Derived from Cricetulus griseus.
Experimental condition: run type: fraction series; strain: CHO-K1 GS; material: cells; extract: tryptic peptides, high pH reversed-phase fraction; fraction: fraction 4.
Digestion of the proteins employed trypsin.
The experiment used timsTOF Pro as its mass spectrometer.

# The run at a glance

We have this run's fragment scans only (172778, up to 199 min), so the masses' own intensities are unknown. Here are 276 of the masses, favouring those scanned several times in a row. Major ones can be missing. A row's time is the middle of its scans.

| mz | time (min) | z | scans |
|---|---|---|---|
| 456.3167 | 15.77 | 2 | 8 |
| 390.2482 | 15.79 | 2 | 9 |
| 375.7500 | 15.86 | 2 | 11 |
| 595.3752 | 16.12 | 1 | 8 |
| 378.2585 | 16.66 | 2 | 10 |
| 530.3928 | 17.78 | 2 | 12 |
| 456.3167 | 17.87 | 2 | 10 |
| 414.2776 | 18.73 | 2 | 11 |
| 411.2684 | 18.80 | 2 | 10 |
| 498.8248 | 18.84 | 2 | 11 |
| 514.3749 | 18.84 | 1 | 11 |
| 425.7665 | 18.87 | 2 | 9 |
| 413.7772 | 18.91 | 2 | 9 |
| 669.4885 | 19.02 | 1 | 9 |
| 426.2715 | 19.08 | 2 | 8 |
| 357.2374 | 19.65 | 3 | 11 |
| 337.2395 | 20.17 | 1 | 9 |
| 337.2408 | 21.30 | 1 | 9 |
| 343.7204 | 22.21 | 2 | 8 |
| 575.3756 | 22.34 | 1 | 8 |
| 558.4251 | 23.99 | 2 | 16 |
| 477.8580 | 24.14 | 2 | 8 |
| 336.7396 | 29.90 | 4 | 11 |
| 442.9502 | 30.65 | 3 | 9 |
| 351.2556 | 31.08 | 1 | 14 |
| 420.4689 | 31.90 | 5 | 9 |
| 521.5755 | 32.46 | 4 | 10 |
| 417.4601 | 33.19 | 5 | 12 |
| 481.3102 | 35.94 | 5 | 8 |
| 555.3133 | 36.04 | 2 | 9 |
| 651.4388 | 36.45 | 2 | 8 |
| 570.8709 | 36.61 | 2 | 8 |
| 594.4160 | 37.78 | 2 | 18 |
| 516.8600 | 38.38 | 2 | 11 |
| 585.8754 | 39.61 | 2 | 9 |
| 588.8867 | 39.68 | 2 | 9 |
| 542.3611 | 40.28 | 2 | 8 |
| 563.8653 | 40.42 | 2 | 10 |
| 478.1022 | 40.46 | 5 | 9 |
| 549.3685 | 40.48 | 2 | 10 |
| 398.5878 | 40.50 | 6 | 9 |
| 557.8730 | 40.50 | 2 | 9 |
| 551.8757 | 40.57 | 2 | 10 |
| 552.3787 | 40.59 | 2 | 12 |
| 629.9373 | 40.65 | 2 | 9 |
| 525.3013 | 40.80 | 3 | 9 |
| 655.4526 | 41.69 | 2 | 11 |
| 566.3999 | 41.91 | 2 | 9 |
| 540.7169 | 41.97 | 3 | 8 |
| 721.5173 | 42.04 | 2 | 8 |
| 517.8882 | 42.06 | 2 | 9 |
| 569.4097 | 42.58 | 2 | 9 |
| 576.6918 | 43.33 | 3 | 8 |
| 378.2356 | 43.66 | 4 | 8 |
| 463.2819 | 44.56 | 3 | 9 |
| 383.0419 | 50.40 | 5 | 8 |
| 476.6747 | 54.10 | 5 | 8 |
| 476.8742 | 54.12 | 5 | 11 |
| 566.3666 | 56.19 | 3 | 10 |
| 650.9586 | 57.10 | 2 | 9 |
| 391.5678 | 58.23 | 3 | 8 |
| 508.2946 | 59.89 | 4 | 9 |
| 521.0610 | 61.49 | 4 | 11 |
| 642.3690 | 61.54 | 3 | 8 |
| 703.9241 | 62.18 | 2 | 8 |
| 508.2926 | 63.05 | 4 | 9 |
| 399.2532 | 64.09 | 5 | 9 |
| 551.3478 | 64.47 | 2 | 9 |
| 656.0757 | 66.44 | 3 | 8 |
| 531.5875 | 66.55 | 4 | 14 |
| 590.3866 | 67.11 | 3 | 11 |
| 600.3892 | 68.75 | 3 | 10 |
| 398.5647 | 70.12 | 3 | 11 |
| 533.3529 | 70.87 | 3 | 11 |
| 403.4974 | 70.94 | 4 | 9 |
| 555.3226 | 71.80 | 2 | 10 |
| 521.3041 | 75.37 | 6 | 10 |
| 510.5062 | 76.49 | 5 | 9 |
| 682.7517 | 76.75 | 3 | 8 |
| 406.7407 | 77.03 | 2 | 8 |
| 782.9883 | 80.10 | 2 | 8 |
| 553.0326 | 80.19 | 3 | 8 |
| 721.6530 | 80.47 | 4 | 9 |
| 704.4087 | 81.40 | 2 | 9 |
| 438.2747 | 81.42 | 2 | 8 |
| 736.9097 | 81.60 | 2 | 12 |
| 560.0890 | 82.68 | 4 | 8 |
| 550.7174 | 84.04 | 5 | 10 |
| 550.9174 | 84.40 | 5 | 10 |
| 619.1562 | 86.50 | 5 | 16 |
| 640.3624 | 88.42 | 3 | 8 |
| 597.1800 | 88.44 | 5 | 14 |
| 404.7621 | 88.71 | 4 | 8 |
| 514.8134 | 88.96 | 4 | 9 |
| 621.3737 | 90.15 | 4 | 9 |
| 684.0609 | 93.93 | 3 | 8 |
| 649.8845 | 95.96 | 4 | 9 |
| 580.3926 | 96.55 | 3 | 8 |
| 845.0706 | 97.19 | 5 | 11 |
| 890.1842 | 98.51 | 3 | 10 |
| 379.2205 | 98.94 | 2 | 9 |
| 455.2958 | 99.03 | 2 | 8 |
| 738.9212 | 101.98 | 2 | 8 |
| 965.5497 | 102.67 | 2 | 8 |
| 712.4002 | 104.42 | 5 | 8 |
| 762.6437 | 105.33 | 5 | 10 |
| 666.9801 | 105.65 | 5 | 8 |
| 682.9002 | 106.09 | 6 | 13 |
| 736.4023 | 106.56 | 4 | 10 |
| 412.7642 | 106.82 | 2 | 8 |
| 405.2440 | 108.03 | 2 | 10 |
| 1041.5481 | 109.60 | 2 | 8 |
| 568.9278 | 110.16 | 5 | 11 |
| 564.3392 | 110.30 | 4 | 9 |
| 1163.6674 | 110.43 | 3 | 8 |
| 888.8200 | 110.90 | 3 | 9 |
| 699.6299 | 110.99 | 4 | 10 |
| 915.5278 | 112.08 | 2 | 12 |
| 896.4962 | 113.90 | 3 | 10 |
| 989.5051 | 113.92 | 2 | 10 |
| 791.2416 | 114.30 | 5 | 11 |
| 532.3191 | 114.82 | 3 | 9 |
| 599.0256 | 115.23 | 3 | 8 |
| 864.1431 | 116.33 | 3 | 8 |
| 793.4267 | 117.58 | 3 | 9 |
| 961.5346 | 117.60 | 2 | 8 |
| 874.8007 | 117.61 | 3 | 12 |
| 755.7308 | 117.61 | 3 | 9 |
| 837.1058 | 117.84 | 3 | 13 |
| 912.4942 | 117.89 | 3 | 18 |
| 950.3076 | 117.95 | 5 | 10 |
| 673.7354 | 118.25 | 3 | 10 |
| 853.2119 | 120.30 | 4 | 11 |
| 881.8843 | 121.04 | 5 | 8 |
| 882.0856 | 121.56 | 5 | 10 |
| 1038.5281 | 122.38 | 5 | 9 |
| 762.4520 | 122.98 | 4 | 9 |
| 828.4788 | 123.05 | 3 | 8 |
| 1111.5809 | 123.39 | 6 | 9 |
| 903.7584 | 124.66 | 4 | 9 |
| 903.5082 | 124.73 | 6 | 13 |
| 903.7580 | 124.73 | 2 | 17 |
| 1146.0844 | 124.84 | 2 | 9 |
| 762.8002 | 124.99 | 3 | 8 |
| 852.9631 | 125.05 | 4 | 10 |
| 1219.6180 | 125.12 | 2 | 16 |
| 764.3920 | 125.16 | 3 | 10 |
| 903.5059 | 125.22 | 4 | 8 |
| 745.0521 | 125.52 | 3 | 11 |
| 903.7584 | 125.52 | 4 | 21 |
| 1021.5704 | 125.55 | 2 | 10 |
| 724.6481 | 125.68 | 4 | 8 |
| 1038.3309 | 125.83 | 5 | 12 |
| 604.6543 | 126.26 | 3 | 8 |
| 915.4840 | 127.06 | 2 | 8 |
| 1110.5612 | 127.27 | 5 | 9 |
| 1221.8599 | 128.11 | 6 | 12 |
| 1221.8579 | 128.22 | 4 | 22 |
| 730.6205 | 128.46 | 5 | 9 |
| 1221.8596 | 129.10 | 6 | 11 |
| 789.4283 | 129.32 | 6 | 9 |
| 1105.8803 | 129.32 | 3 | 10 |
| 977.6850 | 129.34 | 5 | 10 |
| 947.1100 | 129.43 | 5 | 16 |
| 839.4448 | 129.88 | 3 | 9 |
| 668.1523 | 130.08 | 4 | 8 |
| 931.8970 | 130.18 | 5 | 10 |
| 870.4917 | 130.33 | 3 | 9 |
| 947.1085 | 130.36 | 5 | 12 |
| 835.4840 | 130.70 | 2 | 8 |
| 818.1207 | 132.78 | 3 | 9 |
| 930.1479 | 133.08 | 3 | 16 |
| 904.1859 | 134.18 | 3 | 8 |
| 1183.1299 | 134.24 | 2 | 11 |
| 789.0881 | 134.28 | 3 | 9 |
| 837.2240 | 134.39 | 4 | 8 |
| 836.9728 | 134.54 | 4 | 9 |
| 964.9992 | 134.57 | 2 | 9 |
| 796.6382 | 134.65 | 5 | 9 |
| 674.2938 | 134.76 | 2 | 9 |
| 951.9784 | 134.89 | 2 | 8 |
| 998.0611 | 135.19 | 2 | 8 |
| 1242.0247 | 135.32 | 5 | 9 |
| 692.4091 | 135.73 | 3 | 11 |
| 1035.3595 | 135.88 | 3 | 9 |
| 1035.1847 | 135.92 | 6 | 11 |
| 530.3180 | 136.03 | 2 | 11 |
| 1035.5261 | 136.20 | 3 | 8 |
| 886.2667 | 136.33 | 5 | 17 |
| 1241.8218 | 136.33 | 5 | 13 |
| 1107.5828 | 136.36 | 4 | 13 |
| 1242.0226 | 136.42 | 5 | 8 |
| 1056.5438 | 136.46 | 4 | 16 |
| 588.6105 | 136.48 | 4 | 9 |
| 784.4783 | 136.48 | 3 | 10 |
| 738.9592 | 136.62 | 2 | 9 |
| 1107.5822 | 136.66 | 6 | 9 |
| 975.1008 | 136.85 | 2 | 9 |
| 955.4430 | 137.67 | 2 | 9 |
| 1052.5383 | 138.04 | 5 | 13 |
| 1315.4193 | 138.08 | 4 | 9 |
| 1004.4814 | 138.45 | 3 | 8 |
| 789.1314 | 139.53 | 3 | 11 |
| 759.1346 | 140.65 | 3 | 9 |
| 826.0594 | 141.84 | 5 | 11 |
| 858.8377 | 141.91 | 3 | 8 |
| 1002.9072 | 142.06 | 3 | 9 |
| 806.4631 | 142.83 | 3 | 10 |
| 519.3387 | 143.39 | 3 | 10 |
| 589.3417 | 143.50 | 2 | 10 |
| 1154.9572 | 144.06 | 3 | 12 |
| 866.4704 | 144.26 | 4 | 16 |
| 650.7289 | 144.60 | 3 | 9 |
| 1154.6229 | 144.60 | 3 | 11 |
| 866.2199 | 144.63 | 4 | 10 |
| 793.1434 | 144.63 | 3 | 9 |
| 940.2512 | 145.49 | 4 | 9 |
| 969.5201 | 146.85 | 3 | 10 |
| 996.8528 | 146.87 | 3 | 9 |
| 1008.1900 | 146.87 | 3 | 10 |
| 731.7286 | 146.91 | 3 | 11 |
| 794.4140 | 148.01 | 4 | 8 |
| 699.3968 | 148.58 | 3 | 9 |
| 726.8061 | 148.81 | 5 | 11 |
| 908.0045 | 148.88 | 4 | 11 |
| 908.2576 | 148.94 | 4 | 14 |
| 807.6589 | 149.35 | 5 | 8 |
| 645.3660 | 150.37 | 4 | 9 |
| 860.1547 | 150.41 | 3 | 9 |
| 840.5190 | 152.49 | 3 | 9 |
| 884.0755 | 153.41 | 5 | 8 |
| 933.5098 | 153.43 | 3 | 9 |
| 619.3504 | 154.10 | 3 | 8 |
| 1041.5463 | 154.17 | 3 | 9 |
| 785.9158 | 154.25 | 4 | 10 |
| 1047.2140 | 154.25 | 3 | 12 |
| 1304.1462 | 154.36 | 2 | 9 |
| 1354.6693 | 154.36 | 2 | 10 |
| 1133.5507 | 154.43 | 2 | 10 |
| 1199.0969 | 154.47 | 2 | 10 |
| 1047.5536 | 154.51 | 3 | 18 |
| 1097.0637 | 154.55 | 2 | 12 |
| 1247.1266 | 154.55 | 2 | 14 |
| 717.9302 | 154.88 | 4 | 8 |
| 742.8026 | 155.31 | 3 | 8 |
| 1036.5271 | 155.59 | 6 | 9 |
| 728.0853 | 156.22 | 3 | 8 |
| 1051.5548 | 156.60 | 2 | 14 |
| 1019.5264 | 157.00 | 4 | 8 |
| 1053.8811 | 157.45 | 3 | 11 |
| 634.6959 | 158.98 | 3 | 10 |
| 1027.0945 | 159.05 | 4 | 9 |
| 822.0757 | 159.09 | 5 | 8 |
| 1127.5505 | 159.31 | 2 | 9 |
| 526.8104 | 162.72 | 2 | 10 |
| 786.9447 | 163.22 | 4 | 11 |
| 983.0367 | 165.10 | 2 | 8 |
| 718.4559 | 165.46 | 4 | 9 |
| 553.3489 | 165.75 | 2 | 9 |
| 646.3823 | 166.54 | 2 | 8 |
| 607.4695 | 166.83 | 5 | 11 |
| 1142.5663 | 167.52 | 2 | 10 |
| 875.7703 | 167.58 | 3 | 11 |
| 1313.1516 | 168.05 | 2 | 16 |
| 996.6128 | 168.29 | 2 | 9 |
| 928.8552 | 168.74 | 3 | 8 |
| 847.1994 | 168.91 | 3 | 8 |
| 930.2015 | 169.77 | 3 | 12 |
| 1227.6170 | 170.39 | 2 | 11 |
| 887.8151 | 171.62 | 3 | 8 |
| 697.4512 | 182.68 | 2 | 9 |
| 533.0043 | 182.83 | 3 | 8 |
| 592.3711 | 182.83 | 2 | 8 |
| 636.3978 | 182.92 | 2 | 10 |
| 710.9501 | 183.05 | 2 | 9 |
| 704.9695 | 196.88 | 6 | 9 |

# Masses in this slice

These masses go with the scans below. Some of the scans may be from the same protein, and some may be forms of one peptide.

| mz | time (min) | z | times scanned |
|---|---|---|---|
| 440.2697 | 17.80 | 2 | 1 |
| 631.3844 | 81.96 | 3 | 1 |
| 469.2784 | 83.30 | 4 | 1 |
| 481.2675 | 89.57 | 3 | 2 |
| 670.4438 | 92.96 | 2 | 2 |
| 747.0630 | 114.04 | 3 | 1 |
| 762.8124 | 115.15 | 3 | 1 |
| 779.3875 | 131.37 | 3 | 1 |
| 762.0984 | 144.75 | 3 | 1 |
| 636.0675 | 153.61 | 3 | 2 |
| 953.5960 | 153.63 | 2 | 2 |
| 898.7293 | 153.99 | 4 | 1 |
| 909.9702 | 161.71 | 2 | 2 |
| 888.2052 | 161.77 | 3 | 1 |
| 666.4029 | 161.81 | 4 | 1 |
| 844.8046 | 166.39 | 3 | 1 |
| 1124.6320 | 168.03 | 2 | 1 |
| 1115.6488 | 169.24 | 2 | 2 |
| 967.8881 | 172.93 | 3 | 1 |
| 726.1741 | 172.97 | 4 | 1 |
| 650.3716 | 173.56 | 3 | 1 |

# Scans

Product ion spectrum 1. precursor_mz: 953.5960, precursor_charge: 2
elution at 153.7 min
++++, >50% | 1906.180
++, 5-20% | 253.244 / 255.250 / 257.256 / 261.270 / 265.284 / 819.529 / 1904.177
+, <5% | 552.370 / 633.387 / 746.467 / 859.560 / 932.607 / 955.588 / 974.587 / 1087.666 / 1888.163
Ion assignments: y_2 = 552.370, y_5 = 819.529, y_6 = 932.607, b_3 = 633.387, b_4 = 746.467, b_5 = 859.560, b_6 = 974.587, b_7 = 1087.666, precursor = 1906.180
Best hit: [+304.2071]-NLTLIDLPGITK[+304.2071] [highly likely]
Protein: Dynamin-2 (Dnm2, A0A8C2M6W4)

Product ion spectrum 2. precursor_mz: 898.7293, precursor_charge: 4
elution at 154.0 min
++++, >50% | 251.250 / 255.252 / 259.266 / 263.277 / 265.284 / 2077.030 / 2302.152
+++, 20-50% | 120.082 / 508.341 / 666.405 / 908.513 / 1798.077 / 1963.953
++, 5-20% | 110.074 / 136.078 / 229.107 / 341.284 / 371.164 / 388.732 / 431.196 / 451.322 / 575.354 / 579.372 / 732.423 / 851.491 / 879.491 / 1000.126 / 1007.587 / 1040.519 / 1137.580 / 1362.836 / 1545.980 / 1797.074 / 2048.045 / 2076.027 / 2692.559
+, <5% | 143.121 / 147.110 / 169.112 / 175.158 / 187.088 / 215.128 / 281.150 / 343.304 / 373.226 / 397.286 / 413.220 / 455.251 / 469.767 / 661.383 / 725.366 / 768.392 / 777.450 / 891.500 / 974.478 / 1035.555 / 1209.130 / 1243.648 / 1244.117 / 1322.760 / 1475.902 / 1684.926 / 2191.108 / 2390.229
Ion assignments: y_1 = 451.322, y_2 = 508.341, y_3 = 579.372, y_4 = 666.405, y_6 = 851.491, y_7 = 908.513, y_8 = 1007.587, b_3 = 661.383, b_4 = 732.423, b_5 = 879.491, b_15 = 1963.953, b_16 = 2077.030, b_18 = 2302.152, b_20^2 = 1243.648, y_5-NH3 = 777.450, y_5-H2O^2 = 388.732, y_7-NH3 = 891.500, b_7-H2O = 1035.555, imm. H = 110.074, imm. F = 120.082
Best hit: [+304.2071]-LQDAFSSIGQSC[+57.0215]HLDLPQIAVVGGQSAGK[+304.2071] [almost certain]
Protein: Dynamin-2 (Dnm2, A0A8C2M6W4)

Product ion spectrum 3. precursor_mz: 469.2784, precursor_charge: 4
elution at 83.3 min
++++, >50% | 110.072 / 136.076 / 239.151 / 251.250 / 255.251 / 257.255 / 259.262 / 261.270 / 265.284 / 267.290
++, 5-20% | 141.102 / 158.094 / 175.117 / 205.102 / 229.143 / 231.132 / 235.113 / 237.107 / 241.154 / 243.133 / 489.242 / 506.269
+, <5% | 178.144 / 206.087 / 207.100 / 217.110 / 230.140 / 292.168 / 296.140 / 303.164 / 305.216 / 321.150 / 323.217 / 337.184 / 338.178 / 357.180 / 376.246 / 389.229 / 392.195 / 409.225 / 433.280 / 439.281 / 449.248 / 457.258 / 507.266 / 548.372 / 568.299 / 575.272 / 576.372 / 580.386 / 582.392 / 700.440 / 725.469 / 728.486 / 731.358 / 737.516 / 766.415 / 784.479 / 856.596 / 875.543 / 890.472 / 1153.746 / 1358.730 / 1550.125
Ion assignments: y_1 = 175.117, y_2 = 338.178, y_3 = 409.225, y_4 = 506.269, b_1 = 737.516, y_1-NH3 = 158.094, y_2-NH3 = 321.150, y_3-NH3 = 392.195, y_4-NH3 = 489.242, a_2 = 856.596, imm. H = 110.072, imm. Y = 136.076
Best hit: [+304.2071]-K[+304.2071]FFLSHPAYR [more likely than not]
Protein: Dynamin-2 (Dnm2, A0A8C2M6W4), if the peptide is right

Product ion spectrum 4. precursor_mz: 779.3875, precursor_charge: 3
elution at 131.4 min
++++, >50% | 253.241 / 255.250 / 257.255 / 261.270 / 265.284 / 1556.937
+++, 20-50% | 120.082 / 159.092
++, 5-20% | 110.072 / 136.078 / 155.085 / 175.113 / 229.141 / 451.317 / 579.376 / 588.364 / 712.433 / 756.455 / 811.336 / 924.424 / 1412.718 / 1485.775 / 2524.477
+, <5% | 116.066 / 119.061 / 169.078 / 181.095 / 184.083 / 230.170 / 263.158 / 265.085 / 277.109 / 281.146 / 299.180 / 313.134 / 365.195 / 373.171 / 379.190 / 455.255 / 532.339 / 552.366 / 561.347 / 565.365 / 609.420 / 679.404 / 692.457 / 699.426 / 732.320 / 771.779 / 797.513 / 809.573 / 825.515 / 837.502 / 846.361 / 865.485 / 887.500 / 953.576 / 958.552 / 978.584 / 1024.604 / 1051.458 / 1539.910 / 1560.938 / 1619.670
Ion assignments: y_1 = 451.317, y_2 = 552.366, y_3 = 699.426, y_4 = 756.455, y_5 = 887.500, y_6 = 958.552, y_11 = 1412.718, b_4 = 811.336, b_5 = 924.424, imm. F = 120.082, imm. W = 159.092
Best hit: [+304.2071]-AC[+57.0215]C[+57.0215]DIPGGGWAMGFTK[+304.2071] [highly likely]
Protein: Endonuclease domain containing 1 (Endod1, A0A061I7Y2)

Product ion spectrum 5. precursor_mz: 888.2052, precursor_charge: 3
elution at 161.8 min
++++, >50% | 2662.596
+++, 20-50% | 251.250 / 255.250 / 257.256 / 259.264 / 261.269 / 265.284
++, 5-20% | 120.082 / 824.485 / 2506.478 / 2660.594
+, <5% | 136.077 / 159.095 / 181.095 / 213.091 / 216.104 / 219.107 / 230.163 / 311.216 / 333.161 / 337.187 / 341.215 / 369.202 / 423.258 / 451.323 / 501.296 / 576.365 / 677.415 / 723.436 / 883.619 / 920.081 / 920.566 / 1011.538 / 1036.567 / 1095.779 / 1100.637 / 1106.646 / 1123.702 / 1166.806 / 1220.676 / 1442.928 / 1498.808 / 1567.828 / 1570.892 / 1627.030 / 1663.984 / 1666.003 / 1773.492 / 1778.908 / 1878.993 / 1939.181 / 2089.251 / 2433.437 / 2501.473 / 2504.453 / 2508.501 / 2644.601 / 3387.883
Ion assignments: y_1 = 451.323, y_2 = 883.619, y_4 = 1095.779, y_5 = 1166.806, y_7 = 1442.928, y_9 = 1627.030, y_11^2 = 920.081, b_3 = 576.365, b_4 = 723.436, b_5 = 824.485, b_7 = 1036.567, b_9 = 1220.676, b_12 = 1567.828, b_15^2 = 1106.646, precursor = 2662.596, imm. F = 120.082
Best hit: [+304.2071]-TGLFTPDLAFEAIVK[+304.2071]K[+304.2071] [highly likely]
Protein: Dynamin-2 (Dnm2, A0A8C2M6W4)

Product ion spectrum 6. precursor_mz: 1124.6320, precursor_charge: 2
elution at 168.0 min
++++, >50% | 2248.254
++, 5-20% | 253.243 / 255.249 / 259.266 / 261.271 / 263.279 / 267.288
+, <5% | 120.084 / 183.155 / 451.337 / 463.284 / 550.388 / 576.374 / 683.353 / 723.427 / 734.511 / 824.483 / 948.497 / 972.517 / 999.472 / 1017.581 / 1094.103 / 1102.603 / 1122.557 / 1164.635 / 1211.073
Ion assignments: y_2 = 550.388, y_4 = 734.511, b_2 = 463.284, b_3 = 576.374, b_5 = 824.483, precursor = 2248.254
Best hit: [+304.2071]-TGLFTPDMAFEAIVK[+304.2071] [highly likely]
Protein: a variant or close relative of Dynamin-2 (Dnm2, A0A8C2M6W4)

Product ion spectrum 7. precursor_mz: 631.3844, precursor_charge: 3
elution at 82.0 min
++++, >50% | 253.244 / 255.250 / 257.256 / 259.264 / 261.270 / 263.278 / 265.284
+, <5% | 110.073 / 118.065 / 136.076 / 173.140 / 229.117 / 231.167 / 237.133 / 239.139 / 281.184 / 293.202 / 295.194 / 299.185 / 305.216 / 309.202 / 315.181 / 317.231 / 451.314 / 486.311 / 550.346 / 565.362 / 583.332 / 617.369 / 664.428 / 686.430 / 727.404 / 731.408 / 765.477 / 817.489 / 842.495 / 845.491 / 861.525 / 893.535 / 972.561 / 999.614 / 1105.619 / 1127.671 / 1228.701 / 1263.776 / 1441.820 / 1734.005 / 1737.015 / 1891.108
Ion assignments: no assignments
Best hit: no confident match

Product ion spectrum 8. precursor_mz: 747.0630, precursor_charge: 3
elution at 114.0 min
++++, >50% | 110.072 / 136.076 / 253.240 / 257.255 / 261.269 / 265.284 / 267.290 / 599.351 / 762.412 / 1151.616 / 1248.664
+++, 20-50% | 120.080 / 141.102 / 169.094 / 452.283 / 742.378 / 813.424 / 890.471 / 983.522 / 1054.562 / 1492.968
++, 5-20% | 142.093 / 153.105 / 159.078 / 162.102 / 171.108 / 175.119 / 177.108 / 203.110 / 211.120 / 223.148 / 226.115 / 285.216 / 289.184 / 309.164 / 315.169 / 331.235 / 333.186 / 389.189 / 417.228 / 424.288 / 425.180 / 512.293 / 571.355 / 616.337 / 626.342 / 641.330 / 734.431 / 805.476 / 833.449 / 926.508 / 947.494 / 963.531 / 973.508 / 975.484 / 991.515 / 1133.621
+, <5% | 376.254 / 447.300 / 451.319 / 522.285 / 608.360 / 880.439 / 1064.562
Ion assignments: y_1 = 175.119, y_4 = 512.293, y_5 = 641.330, y_6 = 742.378, y_7 = 813.424, y_8 = 926.508, y_9 = 983.522, y_10 = 1054.562, y_11 = 1151.616, y_12 = 1248.664, b_1 = 452.283, b_2 = 599.351, b_3 = 762.412, b_4 = 833.449, b_5 = 890.471, b_6 = 991.515, y_11-H2O = 1133.621, b_6-H2O = 973.508, a_1 = 424.288, a_2 = 571.355, internal GT = 159.078, imm. H = 110.072, imm. F = 120.080, imm. Y = 136.076
Best hit: [+304.2071]-FFYAGTPPAGLATETHVR [almost certain]
Protein: Endonuclease domain containing 1 (Endod1, A0A061I7Y2)

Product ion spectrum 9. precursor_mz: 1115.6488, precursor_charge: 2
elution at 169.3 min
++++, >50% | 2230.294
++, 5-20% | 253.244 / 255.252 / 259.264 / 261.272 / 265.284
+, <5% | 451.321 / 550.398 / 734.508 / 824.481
Relative to scan 5, this peptide measures about 432.31 Da lighter. Recurring here: scan 5's b_5 and y_1. Moved by the same mass: scan 5's y_5 to 734.508 (y_4 here).
Ion assignments: y_1 = 451.321, y_2 = 550.398, y_4 = 734.508, b_5 = 824.481, precursor = 2230.294
Best hit: [+304.2071]-TGLFTPDLAFEAIVK[+304.2071] [highly likely]
Protein: Dynamin-2 (Dnm2, A0A8C2M6W4)

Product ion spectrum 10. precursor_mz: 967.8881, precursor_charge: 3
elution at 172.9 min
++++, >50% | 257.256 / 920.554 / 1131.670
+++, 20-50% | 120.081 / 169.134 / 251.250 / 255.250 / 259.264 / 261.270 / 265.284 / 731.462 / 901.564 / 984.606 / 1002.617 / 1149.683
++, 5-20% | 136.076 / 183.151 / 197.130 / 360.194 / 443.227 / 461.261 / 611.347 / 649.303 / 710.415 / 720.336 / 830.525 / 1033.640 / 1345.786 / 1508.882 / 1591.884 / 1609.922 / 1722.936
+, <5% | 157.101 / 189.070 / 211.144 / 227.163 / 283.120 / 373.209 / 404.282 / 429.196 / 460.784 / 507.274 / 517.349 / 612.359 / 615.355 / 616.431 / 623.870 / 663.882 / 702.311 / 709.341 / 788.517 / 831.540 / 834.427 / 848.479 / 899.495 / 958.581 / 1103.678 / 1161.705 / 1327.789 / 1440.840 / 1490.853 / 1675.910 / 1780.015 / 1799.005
Ion assignments: y_2 = 611.347, y_3 = 710.415, y_5 = 920.554, y_5^2 = 460.784, y_6 = 1033.640, y_8 = 1161.705, b_1 = 404.282, b_3 = 616.431, b_4 = 731.462, b_5 = 830.525, b_6 = 901.564, b_7 = 1002.617, b_8 = 1149.683, b_10 = 1345.786, b_11 = 1508.882, b_12 = 1609.922, b_7-H2O = 984.606, b_8-H2O = 1131.670, b_10-H2O = 1327.789, b_11-H2O = 1490.853, b_12-H2O = 1591.884, b_13-H2O = 1722.936, internal PV-CO = 169.134, internal IP-CO = 183.151, internal MG = 189.070, internal PV = 197.130, internal IP = 211.144, internal PVY = 360.194, internal PVYTMG = 649.303, imm. F = 120.081, imm. Y = 136.076
Best hit: [+304.2071]-VLVDVATFPVYTMGAIPIVC[+57.0215]K[+304.2071] [almost certain]
Protein: Endonuclease domain containing 1 (Endod1, A0A061I7Y2)

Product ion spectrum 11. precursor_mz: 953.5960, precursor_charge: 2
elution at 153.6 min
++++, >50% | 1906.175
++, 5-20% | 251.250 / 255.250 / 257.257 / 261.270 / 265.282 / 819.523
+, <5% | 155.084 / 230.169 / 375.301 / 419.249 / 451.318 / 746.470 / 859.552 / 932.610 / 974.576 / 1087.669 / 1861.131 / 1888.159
The same precursor as scan 1 and at about the same time. Shared peaks include that scan's b_4, b_5, b_6, b_7, y_5 and y_6.
Ion assignments: y_1 = 451.318, y_5 = 819.523, y_6 = 932.610, b_1 = 419.249, b_4 = 746.470, b_5 = 859.552, b_6 = 974.576, b_7 = 1087.669, precursor = 1906.175
Best hit: [+304.2071]-NLTLIDLPGITK[+304.2071] [highly likely]
Protein: Dynamin-2 (Dnm2, A0A8C2M6W4)

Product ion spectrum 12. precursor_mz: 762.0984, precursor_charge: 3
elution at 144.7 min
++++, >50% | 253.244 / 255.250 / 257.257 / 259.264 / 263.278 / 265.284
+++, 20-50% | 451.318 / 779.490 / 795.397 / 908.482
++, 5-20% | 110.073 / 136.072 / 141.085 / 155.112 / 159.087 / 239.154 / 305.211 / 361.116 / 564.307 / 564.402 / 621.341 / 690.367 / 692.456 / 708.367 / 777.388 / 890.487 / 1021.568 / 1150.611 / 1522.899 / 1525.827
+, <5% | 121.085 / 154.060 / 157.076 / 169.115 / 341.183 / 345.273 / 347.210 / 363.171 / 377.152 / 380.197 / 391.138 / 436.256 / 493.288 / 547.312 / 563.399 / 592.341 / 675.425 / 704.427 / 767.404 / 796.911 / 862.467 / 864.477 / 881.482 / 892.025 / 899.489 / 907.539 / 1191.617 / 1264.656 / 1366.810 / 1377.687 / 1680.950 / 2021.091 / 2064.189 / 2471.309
Ion assignments: y_1 = 451.318, y_2 = 564.402, y_3 = 692.456, y_4 = 779.490, y_5 = 907.539, b_1 = 436.256, b_3 = 564.307, b_4 = 621.341, b_5 = 708.367, b_6 = 795.397, b_7 = 908.482, b_8 = 1021.568, b_9 = 1150.611, b_10 = 1264.656, y_3-NH3 = 675.425, b_5-H2O = 690.367, b_6-H2O = 777.388, b_7-H2O = 890.487, a_6 = 767.404
Best hit: [+304.2071]-MGAGSSIIENLQSQLK[+304.2071] [almost certain]
Protein: TATA element modulatory factor (Tmf1, G3GS63)

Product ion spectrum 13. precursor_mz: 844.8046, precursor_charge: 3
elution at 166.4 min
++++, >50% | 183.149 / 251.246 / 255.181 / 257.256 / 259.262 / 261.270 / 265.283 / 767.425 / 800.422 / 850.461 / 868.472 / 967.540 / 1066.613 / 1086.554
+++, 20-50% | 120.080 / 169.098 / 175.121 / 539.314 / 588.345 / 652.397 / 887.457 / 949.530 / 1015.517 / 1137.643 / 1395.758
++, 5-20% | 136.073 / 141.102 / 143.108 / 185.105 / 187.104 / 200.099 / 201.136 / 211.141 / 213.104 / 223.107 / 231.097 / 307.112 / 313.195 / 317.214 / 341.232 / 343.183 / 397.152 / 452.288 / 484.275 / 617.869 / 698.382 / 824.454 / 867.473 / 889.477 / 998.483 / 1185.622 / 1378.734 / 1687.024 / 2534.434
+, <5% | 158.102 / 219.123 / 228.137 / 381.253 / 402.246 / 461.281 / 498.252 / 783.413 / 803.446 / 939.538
Ion assignments: y_1 = 175.121, y_3 = 402.246, y_5 = 588.345, y_7 = 800.422, y_8 = 887.457, y_9 = 1015.517, y_10 = 1086.554, y_11 = 1185.622, y_13 = 1395.758, y_13^2 = 698.382, b_2 = 539.314, b_3 = 652.397, b_4 = 767.425, b_5 = 868.472, b_6 = 967.540, b_7 = 1066.613, b_8 = 1137.643, y_6-H2O^2 = 343.183, y_9-NH3 = 998.483, y_13-NH3 = 1378.734, y_16-NH3^2 = 824.454, b_5-H2O = 850.461, b_6-H2O = 949.530, internal AP-CO = 141.102, internal AP = 169.098, internal PDSVV = 498.252, imm. F = 120.080
Best hit: [+304.2071]-SFLDTVVAPLVAQSPDSVVQR [almost certain]
Protein: 5-taurinomethyluridine-[tRNA] synthase subunit GTPB3, mitochondrial (Gtpbp3, A0A9J7J5W5)

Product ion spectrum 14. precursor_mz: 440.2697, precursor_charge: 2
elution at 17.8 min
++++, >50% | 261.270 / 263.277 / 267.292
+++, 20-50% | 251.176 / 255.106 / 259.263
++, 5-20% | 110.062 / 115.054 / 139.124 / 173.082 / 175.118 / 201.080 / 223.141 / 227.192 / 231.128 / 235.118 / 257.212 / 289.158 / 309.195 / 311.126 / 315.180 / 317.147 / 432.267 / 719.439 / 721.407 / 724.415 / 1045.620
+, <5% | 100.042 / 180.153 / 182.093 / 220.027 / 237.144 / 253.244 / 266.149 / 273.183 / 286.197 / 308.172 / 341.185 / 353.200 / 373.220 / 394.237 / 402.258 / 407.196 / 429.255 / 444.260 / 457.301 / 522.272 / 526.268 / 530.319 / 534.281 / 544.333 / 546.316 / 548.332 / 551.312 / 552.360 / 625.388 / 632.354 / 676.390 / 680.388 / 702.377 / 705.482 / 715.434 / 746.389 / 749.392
Ion assignments: no assignments
Best hit: unassigned

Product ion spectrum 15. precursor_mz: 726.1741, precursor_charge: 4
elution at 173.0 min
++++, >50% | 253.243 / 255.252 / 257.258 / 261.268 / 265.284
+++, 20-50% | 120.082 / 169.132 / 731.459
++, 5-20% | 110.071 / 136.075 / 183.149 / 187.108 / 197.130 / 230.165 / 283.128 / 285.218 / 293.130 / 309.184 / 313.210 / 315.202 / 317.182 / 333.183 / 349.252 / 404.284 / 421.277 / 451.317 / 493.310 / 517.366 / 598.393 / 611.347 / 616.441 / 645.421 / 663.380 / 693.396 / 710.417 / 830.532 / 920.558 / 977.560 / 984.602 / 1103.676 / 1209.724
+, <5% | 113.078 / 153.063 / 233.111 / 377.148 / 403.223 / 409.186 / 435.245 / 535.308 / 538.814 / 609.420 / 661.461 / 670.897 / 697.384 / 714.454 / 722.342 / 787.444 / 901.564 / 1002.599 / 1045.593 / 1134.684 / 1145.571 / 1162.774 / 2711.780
The same neutral mass as scan 10, at another charge and at about the same time. Recurring here: scan 10's b_3, b_4, b_5, b_6, b_7, y_2, y_3 and y_5.
Ion assignments: y_1 = 451.317, y_2 = 611.347, y_3 = 710.417, y_5 = 920.558, y_10^2 = 697.384, b_1 = 404.284, b_2 = 517.366, b_3 = 616.441, b_4 = 731.459, b_5 = 830.532, b_6 = 901.564, b_7 = 1002.599, y_3-NH3 = 693.396, b_7-H2O = 984.602, imm. F = 120.082, imm. Y = 136.075
Best hit: [+304.2071]-VLVDVATFPVYTMGAIPIVC[+57.0215]K[+304.2071] [highly likely]
Protein: Endonuclease domain containing 1 (Endod1, A0A061I7Y2)

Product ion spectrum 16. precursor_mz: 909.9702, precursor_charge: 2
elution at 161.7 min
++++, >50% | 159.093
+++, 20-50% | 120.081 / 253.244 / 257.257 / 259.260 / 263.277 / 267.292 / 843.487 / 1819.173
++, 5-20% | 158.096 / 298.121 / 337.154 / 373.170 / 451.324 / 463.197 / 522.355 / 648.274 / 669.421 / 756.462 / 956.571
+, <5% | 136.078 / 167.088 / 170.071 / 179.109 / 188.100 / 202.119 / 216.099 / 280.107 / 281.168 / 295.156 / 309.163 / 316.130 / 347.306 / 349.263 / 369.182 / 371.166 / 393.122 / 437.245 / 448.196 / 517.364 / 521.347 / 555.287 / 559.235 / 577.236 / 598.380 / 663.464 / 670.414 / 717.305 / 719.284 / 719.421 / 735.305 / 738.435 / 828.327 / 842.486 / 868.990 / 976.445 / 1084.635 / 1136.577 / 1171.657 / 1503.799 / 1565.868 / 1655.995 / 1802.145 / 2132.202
Ion assignments: y_1 = 451.324, y_2 = 522.355, y_3 = 669.421, y_4 = 756.462, y_5 = 843.487, y_6 = 956.571, y_7 = 1084.635, y_8 = 1171.657, y_11 = 1503.799, b_2 = 316.130, b_3 = 463.197, b_4 = 577.236, b_5 = 648.274, b_6 = 735.305, b_8 = 976.445, y_4-H2O = 738.435, b_2-H2O = 298.121, b_4-H2O = 559.235, b_6-H2O = 717.305, internal SQ = 216.099, internal WFN = 448.196, imm. F = 120.081, imm. W = 159.093
Best hit: [+42.0106]-SWFNASQLSSFAK[+304.2071] [almost certain]
Protein: TATA element modulatory factor (Tmf1, G3GS63)

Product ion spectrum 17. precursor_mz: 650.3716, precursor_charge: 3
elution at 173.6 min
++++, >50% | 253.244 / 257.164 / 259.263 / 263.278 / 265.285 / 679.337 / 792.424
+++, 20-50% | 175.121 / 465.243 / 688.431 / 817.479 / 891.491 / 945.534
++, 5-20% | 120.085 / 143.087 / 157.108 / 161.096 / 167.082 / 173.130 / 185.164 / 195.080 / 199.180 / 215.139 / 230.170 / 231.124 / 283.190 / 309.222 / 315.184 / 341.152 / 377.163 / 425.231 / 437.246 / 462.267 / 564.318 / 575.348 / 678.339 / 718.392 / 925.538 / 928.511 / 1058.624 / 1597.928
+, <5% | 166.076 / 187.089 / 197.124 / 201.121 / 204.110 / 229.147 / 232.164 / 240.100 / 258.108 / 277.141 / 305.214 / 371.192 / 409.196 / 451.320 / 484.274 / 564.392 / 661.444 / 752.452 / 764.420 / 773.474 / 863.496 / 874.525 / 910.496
Ion assignments: y_1 = 175.121, y_4 = 462.267, y_5 = 575.348, y_6 = 688.431, y_7 = 817.479, y_8 = 945.534, y_9 = 1058.624, b_1 = 465.243, b_2 = 564.318, b_3 = 679.337, b_4 = 792.424, b_5 = 891.491, y_1-H2O = 157.108, y_2-NH3 = 257.164, y_8-NH3 = 928.511, a_1 = 437.246, a_5 = 863.496, internal IS-CO = 173.130, internal IS = 201.121, internal QE = 258.108, internal IQE = 371.192, internal IQEL = 484.274, cleaved tag = 305.214
Best hit: [+304.2071]-C[+57.0215]VDLVIQELISTVR [almost certain]
Protein: Dynamin-2 (Dnm2, A0A8C2M6W4)

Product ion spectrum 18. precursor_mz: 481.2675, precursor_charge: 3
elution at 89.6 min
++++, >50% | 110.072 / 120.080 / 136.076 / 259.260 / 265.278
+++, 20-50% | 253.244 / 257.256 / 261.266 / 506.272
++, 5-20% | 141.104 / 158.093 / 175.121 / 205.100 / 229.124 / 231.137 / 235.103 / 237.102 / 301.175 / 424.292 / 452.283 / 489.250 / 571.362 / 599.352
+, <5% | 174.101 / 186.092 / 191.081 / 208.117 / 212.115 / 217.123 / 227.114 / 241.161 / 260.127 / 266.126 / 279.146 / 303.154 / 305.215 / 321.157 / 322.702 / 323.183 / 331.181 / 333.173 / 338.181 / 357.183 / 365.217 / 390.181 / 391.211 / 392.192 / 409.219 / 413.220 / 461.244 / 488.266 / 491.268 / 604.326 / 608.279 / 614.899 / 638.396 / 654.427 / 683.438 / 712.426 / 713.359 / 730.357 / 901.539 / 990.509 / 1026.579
Ion assignments: y_1 = 175.121, y_2 = 338.181, y_3 = 409.219, y_4 = 506.272, y_6 = 730.357, y_8 = 990.509, b_1 = 452.283, b_2 = 599.352, b_3 = 712.426, y_1-NH3 = 158.093, y_2-NH3 = 321.157, y_3-H2O = 391.211, y_3-NH3 = 392.192, y_4-NH3 = 489.250, y_7-H2O^2 = 413.220, a_1 = 424.292, a_2 = 571.362, imm. H = 110.072, imm. F = 120.080, imm. Y = 136.076, cleaved tag = 305.215
Best hit: [+304.2071]-FFLSHPAYR [almost certain]
Protein: Dynamin-2 (Dnm2, A0A8C2M6W4)

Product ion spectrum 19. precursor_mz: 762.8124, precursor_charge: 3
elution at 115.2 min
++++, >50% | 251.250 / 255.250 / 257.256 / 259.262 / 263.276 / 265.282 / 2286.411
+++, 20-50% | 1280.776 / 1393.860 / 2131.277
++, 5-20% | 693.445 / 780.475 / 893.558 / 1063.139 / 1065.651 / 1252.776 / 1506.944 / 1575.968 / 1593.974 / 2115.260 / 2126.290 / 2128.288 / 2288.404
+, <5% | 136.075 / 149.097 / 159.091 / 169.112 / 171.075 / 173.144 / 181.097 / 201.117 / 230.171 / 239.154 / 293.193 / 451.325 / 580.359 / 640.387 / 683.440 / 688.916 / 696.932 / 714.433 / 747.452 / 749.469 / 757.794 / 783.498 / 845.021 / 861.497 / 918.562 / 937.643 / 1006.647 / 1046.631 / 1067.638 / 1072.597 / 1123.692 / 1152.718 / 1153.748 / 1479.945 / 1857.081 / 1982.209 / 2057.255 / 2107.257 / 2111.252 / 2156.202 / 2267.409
Ion assignments: y_2 = 580.359, y_3 = 693.445, y_4 = 780.475, y_5 = 893.558, y_6 = 1006.647, b_5 = 1152.718, b_6 = 1280.776, b_7 = 1393.860, b_8 = 1506.944, b_9 = 1593.974, b_11^2 = 918.562, b_7-NH3^2 = 688.916, b_9-H2O = 1575.968, b_10-H2O^2 = 845.021, a_6 = 1252.776, precursor = 2286.411
Best hit: [+304.2071]-SK[+304.2071]LQSQLLSLEK[+304.2071] [highly likely]
Protein: Dynamin-2 (Dnm2, A0A8C2M6W4)

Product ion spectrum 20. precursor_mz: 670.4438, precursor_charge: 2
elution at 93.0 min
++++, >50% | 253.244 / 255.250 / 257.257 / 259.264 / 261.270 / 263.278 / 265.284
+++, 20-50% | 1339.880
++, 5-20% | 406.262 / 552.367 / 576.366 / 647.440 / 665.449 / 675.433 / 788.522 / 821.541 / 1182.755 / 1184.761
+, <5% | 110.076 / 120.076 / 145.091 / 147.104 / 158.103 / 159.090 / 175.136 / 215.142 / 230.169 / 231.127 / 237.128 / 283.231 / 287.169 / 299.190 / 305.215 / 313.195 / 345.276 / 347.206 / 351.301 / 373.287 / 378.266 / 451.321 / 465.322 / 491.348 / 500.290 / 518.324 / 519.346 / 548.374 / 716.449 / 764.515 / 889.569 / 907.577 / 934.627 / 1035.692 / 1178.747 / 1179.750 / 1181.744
Ion assignments: y_1 = 451.321, y_2 = 552.367, y_3 = 665.449, y_4 = 764.515, y_5 = 821.541, y_6 = 934.627, b_1 = 406.262, b_2 = 519.346, b_3 = 576.366, b_4 = 675.433, b_5 = 788.522, b_6 = 889.569, y_3-H2O = 647.440, a_1 = 378.266, a_2 = 491.348, a_3 = 548.374, precursor = 1339.880, cleaved tag = 305.215
Best hit: [+304.2071]-TIGVITK[+304.2071] [more likely than not]; alternatively [+304.2071]-TLGVITK[+304.2071] [less likely]
Protein: Dynamin-2 (Dnm2, A0A8C2M6W4)

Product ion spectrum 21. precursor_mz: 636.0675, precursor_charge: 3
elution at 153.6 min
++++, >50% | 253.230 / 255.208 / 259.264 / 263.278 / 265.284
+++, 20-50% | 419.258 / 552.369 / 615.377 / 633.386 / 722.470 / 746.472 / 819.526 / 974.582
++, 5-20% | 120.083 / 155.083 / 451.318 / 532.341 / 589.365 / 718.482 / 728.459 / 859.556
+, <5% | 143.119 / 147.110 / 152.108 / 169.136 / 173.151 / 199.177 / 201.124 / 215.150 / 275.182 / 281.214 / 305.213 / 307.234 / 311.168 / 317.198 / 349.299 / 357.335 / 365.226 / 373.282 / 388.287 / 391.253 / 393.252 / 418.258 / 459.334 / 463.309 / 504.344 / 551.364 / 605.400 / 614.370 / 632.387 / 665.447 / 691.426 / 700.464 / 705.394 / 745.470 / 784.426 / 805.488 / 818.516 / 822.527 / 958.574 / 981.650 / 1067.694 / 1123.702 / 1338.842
The same neutral mass as scan 1, at another charge and at about the same time. Recurring here: scan 1's b_3, b_4, b_5, b_6, y_2 and y_5.
Ion assignments: y_1 = 451.318, y_2 = 552.369, y_3 = 665.447, y_4 = 722.470, y_5 = 819.526, b_1 = 419.258, b_2 = 532.341, b_3 = 633.386, b_4 = 746.472, b_5 = 859.556, b_6 = 974.582, b_3-H2O = 615.377, b_4-H2O = 728.459, a_2 = 504.344, a_3 = 605.400, a_4 = 718.482, cleaved tag = 305.213
Best hit: [+304.2071]-NLTLIDLPGITK[+304.2071] [almost certain]
Protein: Dynamin-2 (Dnm2, A0A8C2M6W4)

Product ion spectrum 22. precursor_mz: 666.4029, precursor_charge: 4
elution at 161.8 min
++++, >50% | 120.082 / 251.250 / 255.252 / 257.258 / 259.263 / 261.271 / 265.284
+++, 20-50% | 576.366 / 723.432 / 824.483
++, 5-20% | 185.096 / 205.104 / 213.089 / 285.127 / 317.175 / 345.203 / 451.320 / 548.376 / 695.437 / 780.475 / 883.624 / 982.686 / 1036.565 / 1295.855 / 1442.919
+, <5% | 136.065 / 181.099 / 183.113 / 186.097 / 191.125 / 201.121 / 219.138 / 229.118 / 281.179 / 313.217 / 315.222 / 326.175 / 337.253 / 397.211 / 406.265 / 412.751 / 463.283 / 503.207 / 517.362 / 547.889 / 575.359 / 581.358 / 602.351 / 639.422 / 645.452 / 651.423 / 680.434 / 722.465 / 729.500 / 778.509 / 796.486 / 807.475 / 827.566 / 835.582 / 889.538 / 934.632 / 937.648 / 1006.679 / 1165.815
The same neutral mass as scan 5, in a different charge state and at about the same time. The peaks in common include that scan's b_3, b_4, b_5, b_7, y_1, y_2 and y_7.
Ion assignments: y_1 = 451.320, y_2 = 883.624, y_3 = 982.686, y_6 = 1295.855, y_7 = 1442.919, y_10^3 = 581.358, b_1 = 406.265, b_2 = 463.283, b_3 = 576.366, b_4 = 723.432, b_5 = 824.483, b_7 = 1036.565, y_6-H2O^2 = 639.422, a_3 = 548.376, a_4 = 695.437, a_5 = 796.486, internal PDLA = 397.211, imm. F = 120.082
Best hit: [+304.2071]-TGLFTPDLAFEAIVK[+304.2071]K[+304.2071] [almost certain]
Protein: Dynamin-2 (Dnm2, A0A8C2M6W4)

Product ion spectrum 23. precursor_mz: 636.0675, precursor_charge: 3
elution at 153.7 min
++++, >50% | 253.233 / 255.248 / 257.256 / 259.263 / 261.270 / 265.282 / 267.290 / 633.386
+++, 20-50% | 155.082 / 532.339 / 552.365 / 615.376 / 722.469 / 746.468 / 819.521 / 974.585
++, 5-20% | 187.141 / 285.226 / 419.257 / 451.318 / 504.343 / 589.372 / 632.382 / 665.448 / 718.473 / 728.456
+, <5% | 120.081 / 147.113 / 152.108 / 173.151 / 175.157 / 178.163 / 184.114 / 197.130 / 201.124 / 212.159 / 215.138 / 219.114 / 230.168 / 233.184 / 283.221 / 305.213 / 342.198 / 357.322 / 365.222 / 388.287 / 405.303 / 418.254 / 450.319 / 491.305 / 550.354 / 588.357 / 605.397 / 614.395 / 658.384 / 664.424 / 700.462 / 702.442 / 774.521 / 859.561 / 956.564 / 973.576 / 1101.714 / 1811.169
The same precursor as scan 21 and at about the same time. The peaks in common include that scan's b_4, b_5, b_6, y_1, y_2, y_3, y_4 and y_5.
Ion assignments: y_1 = 451.318, y_2 = 552.365, y_3 = 665.448, y_4 = 722.469, y_5 = 819.521, b_1 = 419.257, b_2 = 532.339, b_3 = 633.386, b_4 = 746.468, b_5 = 859.561, b_6 = 974.585, b_3-H2O = 615.376, b_4-H2O = 728.456, b_6-H2O = 956.564, a_2 = 504.343, a_3 = 605.397, a_4 = 718.473, internal LID = 342.198, cleaved tag = 305.213
Best hit: [+304.2071]-NLTLIDLPGITK[+304.2071] [almost certain]
Protein: Dynamin-2 (Dnm2, A0A8C2M6W4)

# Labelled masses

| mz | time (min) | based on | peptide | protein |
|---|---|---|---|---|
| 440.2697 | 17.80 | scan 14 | unlabelled | - |
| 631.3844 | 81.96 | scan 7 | unlabelled | - |
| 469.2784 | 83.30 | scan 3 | [+304.2071]-K[+304.2071]FFLSHPAYR (uncertain) | Dnm2, if the peptide is right |
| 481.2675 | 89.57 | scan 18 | [+304.2071]-FFLSHPAYR | Dnm2 |
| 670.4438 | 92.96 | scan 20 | [+304.2071]-TIGVITK[+304.2071] (I or L uncertain) | Dnm2 |
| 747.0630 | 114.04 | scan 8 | [+304.2071]-FFYAGTPPAGLATETHVR | Endod1 |
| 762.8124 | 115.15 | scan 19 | [+304.2071]-SK[+304.2071]LQSQLLSLEK[+304.2071] | Dnm2 |
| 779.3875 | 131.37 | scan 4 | [+304.2071]-AC[+57.0215]C[+57.0215]DIPGGGWAMGFTK[+304.2071] | Endod1 |
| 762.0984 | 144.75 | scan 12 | [+304.2071]-MGAGSSIIENLQSQLK[+304.2071] | Tmf1 |
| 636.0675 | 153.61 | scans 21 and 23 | [+304.2071]-NLTLIDLPGITK[+304.2071] | Dnm2 |
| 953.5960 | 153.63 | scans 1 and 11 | [+304.2071]-NLTLIDLPGITK[+304.2071] | Dnm2 |
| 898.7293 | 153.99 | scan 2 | [+304.2071]-LQDAFSSIGQSC[+57.0215]HLDLPQIAVVGGQSAGK[+304.2071] | Dnm2 |
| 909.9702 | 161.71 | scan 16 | [+42.0106]-SWFNASQLSSFAK[+304.2071] | Tmf1 |
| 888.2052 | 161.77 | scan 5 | [+304.2071]-TGLFTPDLAFEAIVK[+304.2071]K[+304.2071] | Dnm2 |
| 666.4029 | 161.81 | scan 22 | [+304.2071]-TGLFTPDLAFEAIVK[+304.2071]K[+304.2071] | Dnm2 |
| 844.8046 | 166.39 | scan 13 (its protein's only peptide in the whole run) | [+304.2071]-SFLDTVVAPLVAQSPDSVVQR | Gtpbp3 (rests on one peptide) |
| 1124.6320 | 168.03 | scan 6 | [+304.2071]-TGLFTPDMAFEAIVK[+304.2071] | a variant or close relative of Dnm2 |
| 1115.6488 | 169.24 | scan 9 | [+304.2071]-TGLFTPDLAFEAIVK[+304.2071] | Dnm2 |
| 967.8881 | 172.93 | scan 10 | [+304.2071]-VLVDVATFPVYTMGAIPIVC[+57.0215]K[+304.2071] | Endod1 |
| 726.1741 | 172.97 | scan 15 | [+304.2071]-VLVDVATFPVYTMGAIPIVC[+57.0215]K[+304.2071] | Endod1 |
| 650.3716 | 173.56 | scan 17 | [+304.2071]-C[+57.0215]VDLVIQELISTVR | Dnm2 |

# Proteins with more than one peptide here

- Scans 1, 2, 5, 6, 9, 11, 17, 18, 19, 20, 21, 22 and 23: 9 peptides of Dynamin-2 (Dnm2, A0A8C2M6W4) or of its close relatives. Scan 3 may belong here too.
- Scans 4, 8, 10 and 15: 3 peptides of Endonuclease domain containing 1 (Endod1, A0A061I7Y2). These scans cover residues 37-54, 223-238 and 433-453 of its 500 residues.
- Scans 12 and 16: 2 peptides of TATA element modulatory factor (Tmf1, G3GS63). These scans cover residues 2-14 and 980-995 of its 1094 residues.